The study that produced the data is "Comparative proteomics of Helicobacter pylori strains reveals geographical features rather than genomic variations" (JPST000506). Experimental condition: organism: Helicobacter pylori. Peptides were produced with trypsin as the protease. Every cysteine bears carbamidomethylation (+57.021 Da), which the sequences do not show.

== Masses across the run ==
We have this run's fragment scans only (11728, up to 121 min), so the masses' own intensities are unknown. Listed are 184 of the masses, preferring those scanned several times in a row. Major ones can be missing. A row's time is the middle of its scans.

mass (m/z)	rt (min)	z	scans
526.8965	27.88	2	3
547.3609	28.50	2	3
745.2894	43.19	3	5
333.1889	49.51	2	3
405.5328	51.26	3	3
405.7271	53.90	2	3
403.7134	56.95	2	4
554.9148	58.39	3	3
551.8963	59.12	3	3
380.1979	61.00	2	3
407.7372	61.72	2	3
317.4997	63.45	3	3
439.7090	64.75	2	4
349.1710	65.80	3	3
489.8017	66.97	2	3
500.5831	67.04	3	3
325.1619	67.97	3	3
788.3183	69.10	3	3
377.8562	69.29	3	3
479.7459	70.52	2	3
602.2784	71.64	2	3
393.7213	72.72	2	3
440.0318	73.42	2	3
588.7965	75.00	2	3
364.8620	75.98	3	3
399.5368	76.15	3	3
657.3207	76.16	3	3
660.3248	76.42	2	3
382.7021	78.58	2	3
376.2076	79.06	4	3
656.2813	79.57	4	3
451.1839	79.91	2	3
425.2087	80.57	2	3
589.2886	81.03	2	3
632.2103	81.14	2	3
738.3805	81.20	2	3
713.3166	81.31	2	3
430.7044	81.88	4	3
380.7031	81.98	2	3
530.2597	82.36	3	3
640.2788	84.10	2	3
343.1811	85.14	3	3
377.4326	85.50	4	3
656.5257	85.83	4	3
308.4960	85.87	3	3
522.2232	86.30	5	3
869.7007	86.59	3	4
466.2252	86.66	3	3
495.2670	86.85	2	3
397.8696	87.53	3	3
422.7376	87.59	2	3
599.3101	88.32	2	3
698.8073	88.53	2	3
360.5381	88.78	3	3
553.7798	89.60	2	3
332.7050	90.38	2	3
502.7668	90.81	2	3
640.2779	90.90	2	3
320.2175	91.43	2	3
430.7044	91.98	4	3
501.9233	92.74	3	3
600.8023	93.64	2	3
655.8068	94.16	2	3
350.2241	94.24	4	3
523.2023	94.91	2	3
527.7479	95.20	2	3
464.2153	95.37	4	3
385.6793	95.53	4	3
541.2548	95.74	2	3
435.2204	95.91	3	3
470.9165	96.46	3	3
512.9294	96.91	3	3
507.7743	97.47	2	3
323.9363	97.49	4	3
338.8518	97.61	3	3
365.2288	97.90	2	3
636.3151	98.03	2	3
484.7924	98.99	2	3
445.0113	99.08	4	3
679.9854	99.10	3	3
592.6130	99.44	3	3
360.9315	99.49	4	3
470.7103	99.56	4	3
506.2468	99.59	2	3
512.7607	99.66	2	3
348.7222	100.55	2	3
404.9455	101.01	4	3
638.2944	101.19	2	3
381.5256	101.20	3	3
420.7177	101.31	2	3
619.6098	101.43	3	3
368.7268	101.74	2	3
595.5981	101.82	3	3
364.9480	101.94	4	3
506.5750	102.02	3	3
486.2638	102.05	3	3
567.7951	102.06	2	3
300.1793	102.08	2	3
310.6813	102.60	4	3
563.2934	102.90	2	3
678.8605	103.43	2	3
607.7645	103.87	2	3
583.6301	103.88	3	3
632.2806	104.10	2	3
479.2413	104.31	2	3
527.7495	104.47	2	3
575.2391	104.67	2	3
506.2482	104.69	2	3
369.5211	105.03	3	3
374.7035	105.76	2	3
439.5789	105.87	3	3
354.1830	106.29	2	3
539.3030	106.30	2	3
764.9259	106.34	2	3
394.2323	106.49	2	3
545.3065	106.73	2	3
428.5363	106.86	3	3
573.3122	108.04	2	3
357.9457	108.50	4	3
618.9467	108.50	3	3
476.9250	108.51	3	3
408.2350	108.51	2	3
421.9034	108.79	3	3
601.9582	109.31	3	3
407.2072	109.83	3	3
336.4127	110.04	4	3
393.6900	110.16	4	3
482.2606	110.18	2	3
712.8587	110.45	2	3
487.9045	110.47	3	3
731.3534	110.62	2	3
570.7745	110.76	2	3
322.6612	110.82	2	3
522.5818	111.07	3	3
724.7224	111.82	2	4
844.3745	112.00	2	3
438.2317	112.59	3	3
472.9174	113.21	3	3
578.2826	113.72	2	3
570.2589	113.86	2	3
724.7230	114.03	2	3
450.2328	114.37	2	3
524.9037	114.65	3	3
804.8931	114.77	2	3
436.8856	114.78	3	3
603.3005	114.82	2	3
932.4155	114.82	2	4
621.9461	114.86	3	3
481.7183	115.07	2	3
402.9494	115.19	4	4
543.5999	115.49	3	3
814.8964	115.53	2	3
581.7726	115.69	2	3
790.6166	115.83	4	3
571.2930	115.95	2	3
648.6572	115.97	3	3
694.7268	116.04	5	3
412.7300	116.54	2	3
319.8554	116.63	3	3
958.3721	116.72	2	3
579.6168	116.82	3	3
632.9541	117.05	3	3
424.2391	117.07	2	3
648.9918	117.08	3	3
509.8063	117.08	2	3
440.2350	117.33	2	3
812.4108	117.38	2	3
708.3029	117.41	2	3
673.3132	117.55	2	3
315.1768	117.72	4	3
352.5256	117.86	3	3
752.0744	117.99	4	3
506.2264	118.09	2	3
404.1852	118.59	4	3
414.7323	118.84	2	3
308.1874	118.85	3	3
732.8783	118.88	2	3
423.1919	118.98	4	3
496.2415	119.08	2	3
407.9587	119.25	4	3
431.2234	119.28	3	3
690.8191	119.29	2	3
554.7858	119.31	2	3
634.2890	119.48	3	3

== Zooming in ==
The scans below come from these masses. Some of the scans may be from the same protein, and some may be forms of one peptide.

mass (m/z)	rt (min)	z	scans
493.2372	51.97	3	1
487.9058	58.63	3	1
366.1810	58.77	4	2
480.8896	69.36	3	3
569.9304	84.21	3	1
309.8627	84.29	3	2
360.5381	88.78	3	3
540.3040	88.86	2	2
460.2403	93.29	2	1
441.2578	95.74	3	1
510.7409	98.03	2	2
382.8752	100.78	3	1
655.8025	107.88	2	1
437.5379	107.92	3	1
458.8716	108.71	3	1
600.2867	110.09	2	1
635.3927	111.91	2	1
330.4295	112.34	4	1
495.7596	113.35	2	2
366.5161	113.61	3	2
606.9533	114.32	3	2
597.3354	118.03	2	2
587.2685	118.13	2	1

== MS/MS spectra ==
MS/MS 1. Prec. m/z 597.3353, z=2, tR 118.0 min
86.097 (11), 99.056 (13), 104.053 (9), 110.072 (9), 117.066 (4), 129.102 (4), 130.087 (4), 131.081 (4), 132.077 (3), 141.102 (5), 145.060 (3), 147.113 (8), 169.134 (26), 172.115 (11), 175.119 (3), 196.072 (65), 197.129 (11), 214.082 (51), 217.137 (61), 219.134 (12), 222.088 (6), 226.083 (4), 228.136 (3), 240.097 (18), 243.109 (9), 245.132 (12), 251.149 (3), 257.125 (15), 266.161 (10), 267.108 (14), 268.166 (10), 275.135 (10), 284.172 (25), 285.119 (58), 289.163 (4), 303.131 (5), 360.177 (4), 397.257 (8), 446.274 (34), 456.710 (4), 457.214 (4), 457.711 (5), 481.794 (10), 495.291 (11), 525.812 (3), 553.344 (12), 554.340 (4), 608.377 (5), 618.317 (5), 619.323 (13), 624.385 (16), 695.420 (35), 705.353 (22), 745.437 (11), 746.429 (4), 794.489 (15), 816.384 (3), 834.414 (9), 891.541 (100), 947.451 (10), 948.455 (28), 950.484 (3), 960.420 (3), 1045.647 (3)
Suggested sequence: GSSAPVAAGVIHK
Conf.: 99%
From: Ribosome-binding ATPase YchF (ychF, A0A1Q9J8R5)
Labelled peaks:
86.097: imm(L/I)
110.072: imm(H)
117.066: a2
129.102: y1-18
130.087: y1-17
145.060: b2
147.113: y1
169.134: int(PV-28)
197.129: int(PV)
214.082: b3-18
228.136: int(AGV)
251.149: int(IH)
266.161: y2-18
268.166: int(APV)
275.135: a4
284.172: y2
285.119: b4-18
303.131: b4
397.257: y3
446.274: y9^2
481.794: y10^2
495.291: int(PVAAGV)
553.344: y5
624.385: y6
695.420: y7
794.489: y8
891.541: y9

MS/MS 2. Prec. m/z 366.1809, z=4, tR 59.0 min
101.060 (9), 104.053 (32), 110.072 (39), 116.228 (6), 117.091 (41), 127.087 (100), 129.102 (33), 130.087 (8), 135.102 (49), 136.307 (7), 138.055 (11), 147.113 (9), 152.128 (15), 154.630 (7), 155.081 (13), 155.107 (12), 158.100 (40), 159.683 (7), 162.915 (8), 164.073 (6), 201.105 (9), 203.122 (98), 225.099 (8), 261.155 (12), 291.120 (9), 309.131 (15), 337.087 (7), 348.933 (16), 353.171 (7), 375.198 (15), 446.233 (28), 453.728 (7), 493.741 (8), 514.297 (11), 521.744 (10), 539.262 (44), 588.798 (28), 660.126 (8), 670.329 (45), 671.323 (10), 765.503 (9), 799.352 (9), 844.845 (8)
Suggested sequence: GPMVGNHVSHANNK
Conf.: 99%
From: Large ribosomal subunit protein bL28 (rpmB, A0A086RV70)
Labelled peaks:
104.053: imm(M)
110.072: imm(H)
127.087: a2
129.102: y1-18
130.087: y1-17
147.113: y1
155.081: b2
225.099: int(SH)
261.155: y2
309.131: int(GNH)
375.198: y3
446.233: y4
453.728: y8^2
539.262: y10^2
588.798: y11^2
670.329: y6

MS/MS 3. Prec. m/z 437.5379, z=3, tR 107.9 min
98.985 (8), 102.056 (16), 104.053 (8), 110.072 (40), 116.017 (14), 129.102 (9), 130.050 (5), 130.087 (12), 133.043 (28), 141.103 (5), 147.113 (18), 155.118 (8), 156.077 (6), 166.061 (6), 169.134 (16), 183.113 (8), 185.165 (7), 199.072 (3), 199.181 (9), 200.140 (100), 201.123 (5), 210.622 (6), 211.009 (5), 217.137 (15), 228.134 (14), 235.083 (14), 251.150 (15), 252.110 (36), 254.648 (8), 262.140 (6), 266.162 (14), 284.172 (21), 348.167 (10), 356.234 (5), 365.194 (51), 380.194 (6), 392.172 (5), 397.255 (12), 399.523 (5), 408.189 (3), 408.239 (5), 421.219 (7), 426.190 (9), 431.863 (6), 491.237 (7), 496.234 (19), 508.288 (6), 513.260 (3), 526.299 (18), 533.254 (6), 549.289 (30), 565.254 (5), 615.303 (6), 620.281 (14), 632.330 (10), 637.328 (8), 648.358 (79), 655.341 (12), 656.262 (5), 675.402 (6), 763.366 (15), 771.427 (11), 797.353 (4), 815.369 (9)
Suggested sequence: NHLMCEEIHK
Conf.: 99%
From: Protein-L-isoaspartate O-methyltransferase (pcm, A0AAE7DVS3)
Labelled peaks:
102.056: imm(E)
104.053: imm(M)
110.072: imm(H)
129.102: y1-18
130.087: y1-17
133.043: imm(C(cam))
147.113: y1
235.083: b2-17
252.110: b2
254.648: y4-18^2
266.162: y2-18
284.172: y2
348.167: b3-17
365.194: b3
380.194: int(EIH)
397.255: y3
399.523: y9^3
408.189: y6^2
431.863: p-17^3
496.234: b4
508.288: y4-18
526.299: y4
637.328: y5-18
655.341: y5
656.262: b5
797.353: y6-18
815.369: y6

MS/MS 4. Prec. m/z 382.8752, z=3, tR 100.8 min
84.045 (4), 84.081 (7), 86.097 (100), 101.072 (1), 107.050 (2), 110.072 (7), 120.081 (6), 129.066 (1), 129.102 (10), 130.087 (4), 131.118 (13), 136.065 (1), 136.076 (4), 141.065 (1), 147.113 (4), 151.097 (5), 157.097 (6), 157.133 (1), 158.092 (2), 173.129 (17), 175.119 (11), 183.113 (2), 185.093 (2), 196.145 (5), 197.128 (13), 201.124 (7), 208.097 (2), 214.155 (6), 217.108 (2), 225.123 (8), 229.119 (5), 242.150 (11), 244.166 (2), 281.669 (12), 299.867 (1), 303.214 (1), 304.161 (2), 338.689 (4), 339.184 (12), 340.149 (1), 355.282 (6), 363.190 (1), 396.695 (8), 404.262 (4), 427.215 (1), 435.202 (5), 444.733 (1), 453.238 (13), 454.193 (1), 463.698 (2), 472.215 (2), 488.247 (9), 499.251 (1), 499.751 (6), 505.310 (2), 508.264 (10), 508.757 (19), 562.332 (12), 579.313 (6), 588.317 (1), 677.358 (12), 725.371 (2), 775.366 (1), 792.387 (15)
Suggested sequence: IQLDDGTTKR
Conf.: 99%
From: Large ribosomal subunit protein bL28 (rpmB, A0A086RV70)
Labelled peaks:
84.045: imm(Q-17)
84.081: imm(K-17)
86.097: imm(L/I)
101.072: imm(Q)
158.092: y1-17
175.119: y1
201.124: int(LD-28)
214.155: a2
225.123: b2-17
229.119: int(LD)
242.150: b2
281.669: y5^2
303.214: y2
339.184: y6^2
396.695: y7^2
404.262: y3
453.238: y8^2
505.310: y4
508.264: y9-18^2
508.757: y9-17^2
562.332: y5
677.358: y6
792.387: y7

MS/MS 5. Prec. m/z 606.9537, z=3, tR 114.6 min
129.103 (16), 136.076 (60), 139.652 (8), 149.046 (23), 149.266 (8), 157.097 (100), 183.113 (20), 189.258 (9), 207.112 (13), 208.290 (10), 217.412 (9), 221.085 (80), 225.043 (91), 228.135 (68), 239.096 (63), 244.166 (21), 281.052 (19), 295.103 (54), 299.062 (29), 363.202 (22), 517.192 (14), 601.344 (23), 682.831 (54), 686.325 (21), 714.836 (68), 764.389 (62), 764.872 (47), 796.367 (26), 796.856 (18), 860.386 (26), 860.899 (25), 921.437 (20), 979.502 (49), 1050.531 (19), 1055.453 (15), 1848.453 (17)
Suggested sequence: VGAYGSSM[+15.9949]ASQYNSRPK
Conf.: 99%
From: Diaminopimelate decarboxylase (lysA, B4XMC6)
Labelled peaks:
129.103: a2
136.076: imm(Y)
157.097: b2
228.135: b3
244.166: y2
601.344: y5
682.831: y13-64^2
686.325: y12^2
714.836: y13^2
796.367: y14^2
860.386: y16^2
979.502: y8
1050.531: y9
1055.453: b11

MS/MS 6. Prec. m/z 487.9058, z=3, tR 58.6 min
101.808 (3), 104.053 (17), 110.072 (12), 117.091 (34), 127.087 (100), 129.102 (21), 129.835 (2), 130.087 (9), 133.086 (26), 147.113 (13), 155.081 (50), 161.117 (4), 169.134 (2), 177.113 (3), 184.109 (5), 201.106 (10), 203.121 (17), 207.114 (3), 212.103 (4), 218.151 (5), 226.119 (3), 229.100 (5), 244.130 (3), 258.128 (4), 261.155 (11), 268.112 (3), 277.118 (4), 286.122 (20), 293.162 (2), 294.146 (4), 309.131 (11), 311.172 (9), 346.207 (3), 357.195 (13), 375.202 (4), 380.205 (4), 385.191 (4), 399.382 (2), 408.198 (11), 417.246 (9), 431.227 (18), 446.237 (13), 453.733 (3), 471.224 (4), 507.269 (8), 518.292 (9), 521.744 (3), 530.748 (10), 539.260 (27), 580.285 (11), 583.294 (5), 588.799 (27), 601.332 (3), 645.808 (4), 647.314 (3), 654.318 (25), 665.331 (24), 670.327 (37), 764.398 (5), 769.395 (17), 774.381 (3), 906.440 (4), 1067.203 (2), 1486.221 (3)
The same neutral mass as scan 2, in a different charge state and at about the same time. Shared peaks include that scan's y1, y2, y3, y4, y6, y8^2, y10^2 and y11^2.
Suggested sequence: GPMVGNHVSHANNK
Conf.: 99%
From: Large ribosomal subunit protein bL28 (rpmB, A0A086RV70)
Labelled peaks:
104.053: imm(M)
110.072: imm(H)
127.087: a2
129.102: y1-18
130.087: y1-17
147.113: y1
155.081: b2
201.106: int(PM-28)
229.100: int(PM)
244.130: y2-17
258.128: a3
261.155: y2
268.112: b3-18
286.122: b3
309.131: int(GNH)
357.195: a4
375.202: y3
385.191: b4
408.198: int(VGNH)
446.237: y4
453.733: y8^2
530.748: y10-17^2
539.260: y10^2
580.285: y11-17^2
583.294: y5
588.799: y11^2
645.808: y12-17^2
654.318: y12^2
670.327: y6
769.395: y7
774.381: b8-18

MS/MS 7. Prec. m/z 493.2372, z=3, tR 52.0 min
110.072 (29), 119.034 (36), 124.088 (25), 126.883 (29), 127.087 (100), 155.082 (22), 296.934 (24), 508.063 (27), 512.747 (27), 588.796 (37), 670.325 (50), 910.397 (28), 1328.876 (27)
Against scan 6, this peptide measures about 15.99 Da heavier. Shared peaks include that scan's b2, y6 and y11^2.
Suggested sequence: GPM[+15.9949]VGNHVSHANNK
Conf.: 60%
From: Large ribosomal subunit protein bL28 (rpmB, A0A086RV70), if the peptide is right
Labelled peaks:
110.072: imm(H)
127.087: a2
155.082: b2
588.796: y11^2
670.325: y6

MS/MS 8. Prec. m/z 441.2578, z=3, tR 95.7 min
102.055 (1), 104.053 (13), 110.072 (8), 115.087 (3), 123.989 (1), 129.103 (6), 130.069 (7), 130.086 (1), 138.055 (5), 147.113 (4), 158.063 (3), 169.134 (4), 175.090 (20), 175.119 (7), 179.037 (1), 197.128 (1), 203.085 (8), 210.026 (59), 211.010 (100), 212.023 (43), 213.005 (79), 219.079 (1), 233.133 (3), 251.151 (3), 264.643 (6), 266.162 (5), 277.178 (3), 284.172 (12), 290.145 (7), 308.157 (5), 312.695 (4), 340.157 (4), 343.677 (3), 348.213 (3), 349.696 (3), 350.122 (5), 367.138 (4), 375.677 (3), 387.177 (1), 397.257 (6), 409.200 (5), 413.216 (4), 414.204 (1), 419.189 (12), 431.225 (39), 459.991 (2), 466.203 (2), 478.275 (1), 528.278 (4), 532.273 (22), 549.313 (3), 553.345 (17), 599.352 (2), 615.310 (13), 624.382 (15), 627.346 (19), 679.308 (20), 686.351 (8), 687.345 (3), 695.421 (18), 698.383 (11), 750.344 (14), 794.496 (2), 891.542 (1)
Against scan 1, this peptide measures about 128.10 Da heavier. Shared peaks include scan 1's y1, y2, y3, y5, y6, y7, y8 and y9. Shifted by that mass: scan 1's b4 to 431.225 (b5 here).
Suggested sequence: KGSSAPVAAGVIHK
Conf.: 99%
From: Ribosome-binding ATPase YchF (ychF, A0A1Q9J8R5)
Labelled peaks:
110.072: imm(H)
129.103: y1-18
130.086: y1-17
147.113: y1
264.643: b6^2
266.162: y2-18
277.178: y5^2
284.172: y2
312.695: y6^2
348.213: y7^2
349.696: b8^2
397.257: y3
413.216: b5-18
431.225: b5
528.278: b6
553.345: y5
599.352: a7
624.382: y6
627.346: b7
695.421: y7
698.383: b8
794.496: y8
891.542: y9

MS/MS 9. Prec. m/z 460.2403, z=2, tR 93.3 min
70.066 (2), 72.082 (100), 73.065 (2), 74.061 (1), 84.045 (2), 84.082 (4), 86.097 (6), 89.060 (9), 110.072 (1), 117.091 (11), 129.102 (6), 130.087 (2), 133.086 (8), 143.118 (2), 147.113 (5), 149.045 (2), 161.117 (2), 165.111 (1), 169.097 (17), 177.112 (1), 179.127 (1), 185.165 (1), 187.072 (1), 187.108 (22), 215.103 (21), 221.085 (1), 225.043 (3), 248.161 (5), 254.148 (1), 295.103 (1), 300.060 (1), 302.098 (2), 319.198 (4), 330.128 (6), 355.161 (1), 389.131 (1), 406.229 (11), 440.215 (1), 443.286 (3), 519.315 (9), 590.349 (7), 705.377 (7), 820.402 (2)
Suggested sequence: VDDALSATK
Conf.: 99%
From: Chaperonin GroEL (groEL, P42383)
Labelled peaks:
72.082: imm(V)
74.061: imm(T)
84.082: imm(K-17)
86.097: imm(L/I)
129.102: y1-18
130.087: y1-17
147.113: y1
187.072: int(DA)
187.108: a2
215.103: b2
248.161: y2
302.098: int(DDA)
319.198: y3
330.128: b3
406.229: y4
519.315: y5
590.349: y6
705.377: y7
820.402: y8

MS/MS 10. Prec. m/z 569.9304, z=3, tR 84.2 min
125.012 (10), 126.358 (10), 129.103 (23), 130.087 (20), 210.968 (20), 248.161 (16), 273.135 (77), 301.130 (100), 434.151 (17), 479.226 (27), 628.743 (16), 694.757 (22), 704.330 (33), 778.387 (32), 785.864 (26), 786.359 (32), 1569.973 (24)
Suggested sequence: HYTSAGVREPDSCTK
Conf.: 60%
From: a variant or close relative of Alginate lyase (B0X64_03130, A0A2A6YM26), if the peptide is right
Labelled peaks:
129.103: y1-18
130.087: y1-17
248.161: y2
273.135: a2
301.130: b2
704.330: y13^2
785.864: y14^2
786.359: y14^2 13C

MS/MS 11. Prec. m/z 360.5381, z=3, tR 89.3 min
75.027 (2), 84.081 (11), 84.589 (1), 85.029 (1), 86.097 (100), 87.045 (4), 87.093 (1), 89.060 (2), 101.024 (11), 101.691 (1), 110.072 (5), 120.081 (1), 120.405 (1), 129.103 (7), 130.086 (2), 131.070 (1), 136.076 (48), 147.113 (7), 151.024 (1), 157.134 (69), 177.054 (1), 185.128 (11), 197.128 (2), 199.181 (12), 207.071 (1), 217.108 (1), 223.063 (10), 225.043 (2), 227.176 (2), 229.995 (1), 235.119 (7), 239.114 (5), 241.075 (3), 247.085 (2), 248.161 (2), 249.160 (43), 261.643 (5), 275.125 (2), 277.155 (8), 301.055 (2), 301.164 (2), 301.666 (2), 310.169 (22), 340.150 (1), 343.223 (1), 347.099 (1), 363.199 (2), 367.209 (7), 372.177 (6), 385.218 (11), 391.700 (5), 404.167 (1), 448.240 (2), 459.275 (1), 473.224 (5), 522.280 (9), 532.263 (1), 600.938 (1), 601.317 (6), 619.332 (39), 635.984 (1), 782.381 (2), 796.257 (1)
Suggested sequence: ALIYPHHTK
Conf.: 99%
From: Carbamoyl phosphate synthase small chain (pyrAa, A0A7G1HPV3)
Labelled peaks:
84.081: imm(K-17)
86.097: imm(L/I)
110.072: imm(H)
129.103: y1-18
130.086: y1-17
136.076: imm(Y)
147.113: y1
157.134: a2
185.128: b2
199.181: int(LI-28)
227.176: int(LI)
235.119: int(PH)
239.114: int(HT)
248.161: y2
249.160: int(IY-28)
261.643: y4^2
275.125: int(HH)
277.155: int(IY)
301.164: y5-18^2
310.169: y5^2
367.209: y3-18
372.177: int(PHH)
385.218: y3
391.700: y6^2
448.240: y7^2
473.224: int(PHHT)
522.280: y4
601.317: y5-18
619.332: y5

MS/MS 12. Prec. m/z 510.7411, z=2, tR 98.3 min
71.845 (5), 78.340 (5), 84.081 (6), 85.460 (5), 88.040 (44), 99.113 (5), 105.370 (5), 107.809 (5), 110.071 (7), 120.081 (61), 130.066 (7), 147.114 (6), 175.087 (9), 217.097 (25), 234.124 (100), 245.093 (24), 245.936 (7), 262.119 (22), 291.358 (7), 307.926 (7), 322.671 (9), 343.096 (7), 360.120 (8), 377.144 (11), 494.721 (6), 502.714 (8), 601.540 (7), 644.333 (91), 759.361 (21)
Suggested sequence: NFDPNNATK
Conf.: 90%
From: dCTP deaminase (dcd, Q9ZKD0)
Labelled peaks:
84.081: imm(K-17)
88.040: imm(D)
120.081: imm(F)
147.114: y1
234.124: a2
245.093: b2-17
262.119: b2
322.671: y6^2
360.120: b3-17
377.144: b3
644.333: y6
759.361: y7

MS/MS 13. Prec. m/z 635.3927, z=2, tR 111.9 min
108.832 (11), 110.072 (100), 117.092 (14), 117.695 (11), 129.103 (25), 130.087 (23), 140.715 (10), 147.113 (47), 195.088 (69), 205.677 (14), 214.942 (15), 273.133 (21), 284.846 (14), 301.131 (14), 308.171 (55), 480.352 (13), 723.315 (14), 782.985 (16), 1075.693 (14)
Suggested sequence: GHLLNKPLLHK
Conf.: 90%
From: ABC transporter permease (yaeE, A0A0B2DXC3)
Labelled peaks:
110.072: imm(H)
129.103: y1-18
130.087: y1-17
147.113: y1
195.088: b2
308.171: b3
1075.693: y9

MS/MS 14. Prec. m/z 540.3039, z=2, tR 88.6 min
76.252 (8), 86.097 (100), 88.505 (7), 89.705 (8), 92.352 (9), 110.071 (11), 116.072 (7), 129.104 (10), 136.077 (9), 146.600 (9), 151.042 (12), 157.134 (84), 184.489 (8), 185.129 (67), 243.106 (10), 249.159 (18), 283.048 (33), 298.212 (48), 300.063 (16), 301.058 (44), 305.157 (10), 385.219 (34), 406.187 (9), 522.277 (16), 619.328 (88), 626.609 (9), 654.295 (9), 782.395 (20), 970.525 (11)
The same neutral mass as scan 11, at another charge. Recurring here: scan 11's b2, y3, y4 and y5.
Suggested sequence: ALIYPHHTK
Conf.: 99%
From: Carbamoyl phosphate synthase small chain (pyrAa, A0A7G1HPV3)
Labelled peaks:
86.097: imm(L/I)
110.071: imm(H)
136.077: imm(Y)
157.134: a2
185.129: b2
298.212: b3
385.219: y3
522.277: y4
619.328: y5
782.395: y6

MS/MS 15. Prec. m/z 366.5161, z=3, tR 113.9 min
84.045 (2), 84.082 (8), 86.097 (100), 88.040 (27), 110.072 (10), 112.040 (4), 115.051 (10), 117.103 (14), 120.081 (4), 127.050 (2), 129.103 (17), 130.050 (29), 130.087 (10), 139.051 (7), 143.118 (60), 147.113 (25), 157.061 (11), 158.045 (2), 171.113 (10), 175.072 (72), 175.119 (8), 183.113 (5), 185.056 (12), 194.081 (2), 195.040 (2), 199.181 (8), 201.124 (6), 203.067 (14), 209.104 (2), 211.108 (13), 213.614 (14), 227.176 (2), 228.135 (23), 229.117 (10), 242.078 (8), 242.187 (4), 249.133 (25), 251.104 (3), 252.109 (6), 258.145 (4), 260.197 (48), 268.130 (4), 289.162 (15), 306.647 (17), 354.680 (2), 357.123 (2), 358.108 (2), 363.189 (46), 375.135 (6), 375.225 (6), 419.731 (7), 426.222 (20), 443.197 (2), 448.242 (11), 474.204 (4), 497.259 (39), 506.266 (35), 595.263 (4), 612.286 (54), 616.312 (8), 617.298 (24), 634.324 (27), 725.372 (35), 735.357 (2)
Suggested sequence: DSGILDAHNR
Conf.: 99%
From: 3-oxoacyl-[acyl-carrier-protein] synthase 2 (AM496_03535, A0ABD4B6A9)
Labelled peaks:
86.097: imm(L/I)
88.040: a1
110.072: imm(H)
143.118: int(GI-28)
171.113: int(GI)
175.072: a2
175.119: y1
185.056: b2-18
199.181: int(IL-28)
201.124: int(LD-28)
203.067: b2
209.104: int(AH)
213.614: y3^2
227.176: int(IL)
229.117: int(LD)
242.078: b3-18
249.133: y4^2
252.109: int(HN)
258.145: int(SGI)
289.162: y2
306.647: y5^2
363.189: y6^2
419.731: y7^2
426.222: y3
448.242: y8^2
497.259: y4
595.263: y5-17
612.286: y5
725.372: y6

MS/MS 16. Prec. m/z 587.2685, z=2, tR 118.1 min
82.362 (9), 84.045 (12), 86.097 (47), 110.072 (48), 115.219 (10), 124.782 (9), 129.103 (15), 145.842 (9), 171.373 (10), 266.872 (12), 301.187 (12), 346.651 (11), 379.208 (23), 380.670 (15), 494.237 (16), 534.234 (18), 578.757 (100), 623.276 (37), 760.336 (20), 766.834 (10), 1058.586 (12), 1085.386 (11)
Suggested sequence: QGDLHEDGFR
Conf.: 90%
From: Alginate lyase (B0X64_03130, A0A2A6YM26)
Labelled peaks:
84.045: imm(E-18)
86.097: imm(L/I)
110.072: imm(H)
379.208: y3
380.670: y6^2
494.237: y4
534.234: b5-17
578.757: p-17^2
623.276: y5
760.336: y6

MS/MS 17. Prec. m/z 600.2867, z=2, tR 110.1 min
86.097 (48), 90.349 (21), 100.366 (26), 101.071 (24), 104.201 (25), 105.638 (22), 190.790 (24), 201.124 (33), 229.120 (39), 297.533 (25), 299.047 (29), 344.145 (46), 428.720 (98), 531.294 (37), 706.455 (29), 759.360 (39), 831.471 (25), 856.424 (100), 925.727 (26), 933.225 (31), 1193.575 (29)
Suggested sequence: LDDPNNENIR
Conf.: 90%
From: Anaphase-promoting protein (DD776_07995, A0A496JA16)
Labelled peaks:
86.097: imm(L/I)
201.124: a2
229.120: b2
344.145: b3
428.720: y7^2
531.294: y4
759.360: y6
856.424: y7

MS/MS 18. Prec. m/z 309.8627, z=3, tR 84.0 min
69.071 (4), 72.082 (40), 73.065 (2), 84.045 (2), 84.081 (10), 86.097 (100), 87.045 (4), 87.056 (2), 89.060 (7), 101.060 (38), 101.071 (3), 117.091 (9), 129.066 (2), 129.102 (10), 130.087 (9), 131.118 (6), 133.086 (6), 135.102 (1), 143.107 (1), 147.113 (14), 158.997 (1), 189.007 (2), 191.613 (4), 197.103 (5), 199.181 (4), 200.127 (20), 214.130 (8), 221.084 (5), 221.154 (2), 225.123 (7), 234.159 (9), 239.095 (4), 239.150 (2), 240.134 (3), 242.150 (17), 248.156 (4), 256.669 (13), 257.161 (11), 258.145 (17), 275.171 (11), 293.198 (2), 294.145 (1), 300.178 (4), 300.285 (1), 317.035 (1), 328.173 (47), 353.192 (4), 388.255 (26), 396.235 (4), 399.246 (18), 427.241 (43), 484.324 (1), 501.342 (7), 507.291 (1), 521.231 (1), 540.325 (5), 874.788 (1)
Suggested sequence: GRNVLIQK
Conf.: 99%
From: Chaperonin GroEL (groEL, P42383)
Labelled peaks:
72.082: imm(V)
84.045: imm(Q-17)
84.081: imm(K-17)
86.097: imm(L/I)
87.056: imm(N)
101.071: imm(Q)
129.102: y1-18
130.087: y1-17
147.113: y1
197.103: b2-17
214.130: b2
242.150: int(IQ)
257.161: y2-18
258.145: y2-17
275.171: y2
300.178: a3
328.173: b3
388.255: y3
399.246: a4
427.241: b4
501.342: y4
540.325: b5

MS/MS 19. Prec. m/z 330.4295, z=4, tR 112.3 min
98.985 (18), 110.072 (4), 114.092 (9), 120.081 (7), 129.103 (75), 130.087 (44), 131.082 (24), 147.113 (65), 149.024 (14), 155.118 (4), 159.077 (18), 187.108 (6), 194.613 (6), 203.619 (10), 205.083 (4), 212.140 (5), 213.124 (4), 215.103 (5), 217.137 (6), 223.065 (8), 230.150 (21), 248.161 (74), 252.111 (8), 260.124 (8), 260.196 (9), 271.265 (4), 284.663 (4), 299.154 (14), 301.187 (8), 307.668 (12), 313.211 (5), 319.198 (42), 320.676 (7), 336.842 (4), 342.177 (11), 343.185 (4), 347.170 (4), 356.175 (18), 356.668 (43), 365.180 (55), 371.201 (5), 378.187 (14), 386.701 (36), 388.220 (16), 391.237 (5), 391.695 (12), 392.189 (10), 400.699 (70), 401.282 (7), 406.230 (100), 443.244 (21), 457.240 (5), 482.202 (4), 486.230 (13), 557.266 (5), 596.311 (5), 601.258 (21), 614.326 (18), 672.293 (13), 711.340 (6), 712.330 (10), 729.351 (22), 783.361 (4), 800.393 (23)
Relative to scan 9, this peptide measures about 399.22 Da heavier. The peaks in common include that scan's y1, y2, y3 and y4. Moved by the same mass: scan 9's b2 to 614.326 (b5 here), b3 to 729.351 (b6 here).
Suggested sequence: KDRVDDALSATK
Conf.: 99%
From: Chaperonin GroEL (groEL, P42383)
Labelled peaks:
129.103: y1-18
130.087: y1-17
131.082: int(SA-28)
147.113: y1
159.077: int(SA)
187.108: int(VD-28)
194.613: y4-18^2
203.619: y4^2
215.103: int(VD)
230.150: y2-18
248.161: y2
260.124: int(SAT)
299.154: b5-17^2
301.187: y3-18
307.668: b5^2
319.198: y3
356.175: b6-18^2
356.668: b6-17^2
365.180: b6^2
388.220: y4-18
391.695: b7-18^2
392.189: b7-17^2
400.699: b7^2
406.230: y4
457.240: b8^2
486.230: int(DRVD)
596.311: b5-18
614.326: b5
711.340: b6-18
712.330: b6-17
729.351: b6
783.361: b7-17
800.393: b7

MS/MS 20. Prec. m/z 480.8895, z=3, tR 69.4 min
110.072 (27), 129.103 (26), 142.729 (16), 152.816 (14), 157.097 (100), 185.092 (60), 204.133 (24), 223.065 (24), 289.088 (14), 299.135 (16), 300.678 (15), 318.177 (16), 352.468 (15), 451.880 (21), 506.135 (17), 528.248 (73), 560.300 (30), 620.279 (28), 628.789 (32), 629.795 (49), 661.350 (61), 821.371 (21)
Suggested sequence: SPNSPHCAIENSK
Conf.: 90%
From: a variant or close relative of GMP synthase [glutamine-hydrolyzing] (guaA, A0ABD7CDR7)
Labelled peaks:
110.072: imm(H)
129.103: y1-18
157.097: a2
185.092: b2
299.135: b3
451.880: y12^3
528.248: y9^2
620.279: b6
628.789: y11^2
661.350: y6

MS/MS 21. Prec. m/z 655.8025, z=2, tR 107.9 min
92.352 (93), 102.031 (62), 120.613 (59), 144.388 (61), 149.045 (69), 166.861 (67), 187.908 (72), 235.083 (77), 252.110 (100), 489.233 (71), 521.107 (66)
Suggested sequence: NHLMCEEIHK
Conf.: 60%
From: Protein-L-isoaspartate O-methyltransferase (pcm, A0AAE7DVS3), if the peptide is right
Labelled peaks:
235.083: b2-17
252.110: b2

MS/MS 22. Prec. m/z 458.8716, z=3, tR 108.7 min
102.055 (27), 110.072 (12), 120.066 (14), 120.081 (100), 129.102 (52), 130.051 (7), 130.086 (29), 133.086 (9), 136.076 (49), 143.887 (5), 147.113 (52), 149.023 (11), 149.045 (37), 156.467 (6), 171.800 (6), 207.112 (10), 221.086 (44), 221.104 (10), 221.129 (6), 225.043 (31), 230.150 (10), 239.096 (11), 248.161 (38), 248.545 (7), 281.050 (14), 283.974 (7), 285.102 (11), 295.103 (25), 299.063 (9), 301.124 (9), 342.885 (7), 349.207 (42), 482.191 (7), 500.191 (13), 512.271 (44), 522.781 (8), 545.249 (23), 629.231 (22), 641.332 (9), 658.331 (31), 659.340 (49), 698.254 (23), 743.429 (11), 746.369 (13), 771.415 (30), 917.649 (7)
Suggested sequence: M[+15.9949]HTNESFYTTK
Conf.: 99%
From: Glycosyltransferase family 8 protein (F7218_06430, A0A7K1P199)
Labelled peaks:
102.055: imm(E)
110.072: imm(H)
120.081: imm(F)
129.102: y1-18
130.086: y1-17
136.076: imm(Y)
147.113: y1
221.104: b2-64
230.150: y2-18
248.161: y2
285.102: b2
349.207: y3
500.191: b4
512.271: y4
629.231: b5
641.332: y5-18
659.340: y5
698.254: b6-18
746.369: y6

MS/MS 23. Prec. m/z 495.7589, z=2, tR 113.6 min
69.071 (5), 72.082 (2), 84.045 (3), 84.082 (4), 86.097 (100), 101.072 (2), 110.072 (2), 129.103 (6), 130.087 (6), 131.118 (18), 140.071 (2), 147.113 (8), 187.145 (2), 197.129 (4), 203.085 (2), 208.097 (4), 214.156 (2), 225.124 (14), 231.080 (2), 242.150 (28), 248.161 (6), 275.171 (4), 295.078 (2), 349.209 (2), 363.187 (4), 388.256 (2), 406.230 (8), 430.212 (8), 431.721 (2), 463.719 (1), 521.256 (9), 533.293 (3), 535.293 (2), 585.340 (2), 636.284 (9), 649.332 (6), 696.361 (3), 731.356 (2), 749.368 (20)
Against scan 4, this peptide measures about 156.10 Da lighter. Shared peaks include scan 4's b2. Shifted by that mass: scan 4's y2 to 147.113 (y1 here), y3 to 248.161 (y2 here), y4 to 349.209 (y3 here), y5 to 406.230 (y4 here), y6 to 521.256 (y5 here).
Suggested sequence: IQLDDGTTK
Conf.: 99%
From: Large ribosomal subunit protein bL28 (rpmB, A0A086RV70)
Labelled peaks:
84.045: imm(Q-17)
84.082: imm(K-17)
86.097: imm(L/I)
101.072: imm(Q)
129.103: y1-18
130.087: y1-17
147.113: y1
214.156: a2
225.124: b2-17
242.150: b2
248.161: y2
349.209: y3
406.230: y4
430.212: y8-18^2
521.256: y5
636.284: y6
731.356: y7-18
749.368: y7

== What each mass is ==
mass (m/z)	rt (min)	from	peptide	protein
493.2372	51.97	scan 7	GPM[+15.9949]VGNHVSHANNK (uncertain)	rpmB, if the peptide is right
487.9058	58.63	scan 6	GPMVGNHVSHANNK	rpmB
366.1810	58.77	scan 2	GPMVGNHVSHANNK	rpmB
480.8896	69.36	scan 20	SPNSPHCAIENSK	a variant or close relative of guaA
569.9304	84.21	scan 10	HYTSAGVREPDSCTK (uncertain)	a variant or close relative of Alginate lyase (A0A2A6YM26), if the peptide is right
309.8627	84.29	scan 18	GRNVLIQK	groEL
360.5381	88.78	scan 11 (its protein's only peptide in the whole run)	ALIYPHHTK	pyrAa (rests on one peptide)
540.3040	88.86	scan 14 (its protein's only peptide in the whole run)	ALIYPHHTK	pyrAa (rests on one peptide)
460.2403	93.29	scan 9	VDDALSATK	groEL
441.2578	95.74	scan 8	KGSSAPVAAGVIHK	ychF
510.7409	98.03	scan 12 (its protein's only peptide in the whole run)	NFDPNNATK	dcd (rests on one peptide)
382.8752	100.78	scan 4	IQLDDGTTKR	rpmB
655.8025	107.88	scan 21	NHLMCEEIHK (uncertain)	pcm, if the peptide is right
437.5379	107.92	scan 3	NHLMCEEIHK	pcm
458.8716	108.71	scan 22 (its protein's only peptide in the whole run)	M[+15.9949]HTNESFYTTK	Glycosyltransferase family 8 protein (A0A7K1P199) (rests on one peptide)
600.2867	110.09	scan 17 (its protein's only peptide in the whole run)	LDDPNNENIR	Anaphase-promoting protein (A0A496JA16) (rests on one peptide)
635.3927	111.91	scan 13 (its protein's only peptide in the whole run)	GHLLNKPLLHK	yaeE (rests on one peptide)
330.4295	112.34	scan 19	KDRVDDALSATK	groEL
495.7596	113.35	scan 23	IQLDDGTTK	rpmB
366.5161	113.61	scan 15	DSGILDAHNR	3-oxoacyl-[acyl-carrier-protein] synthase 2 (A0ABD4B6A9)
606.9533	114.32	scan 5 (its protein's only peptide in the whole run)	VGAYGSSM[+15.9949]ASQYNSRPK	lysA (rests on one peptide)
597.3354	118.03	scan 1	GSSAPVAAGVIHK	ychF
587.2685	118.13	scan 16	QGDLHEDGFR	Alginate lyase (A0A2A6YM26)

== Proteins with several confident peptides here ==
- Scans 1 and 8: 2 peptides of Ribosome-binding ATPase YchF (ychF, A0A1Q9J8R5). These scans cover residues 300-313 of its 366 residues.
- Scans 2, 4, 6 and 23: 3 peptides of Large ribosomal subunit protein bL28 (rpmB, A0A086RV70). These scans cover residues 11-24 and 38-47 of its 62 residues. Scan 7 may belong here too.
- Scans 9, 18 and 19: 3 peptides of Chaperonin GroEL (groEL, P42383). These scans cover residues 34-41 and 392-403 of its 546 residues.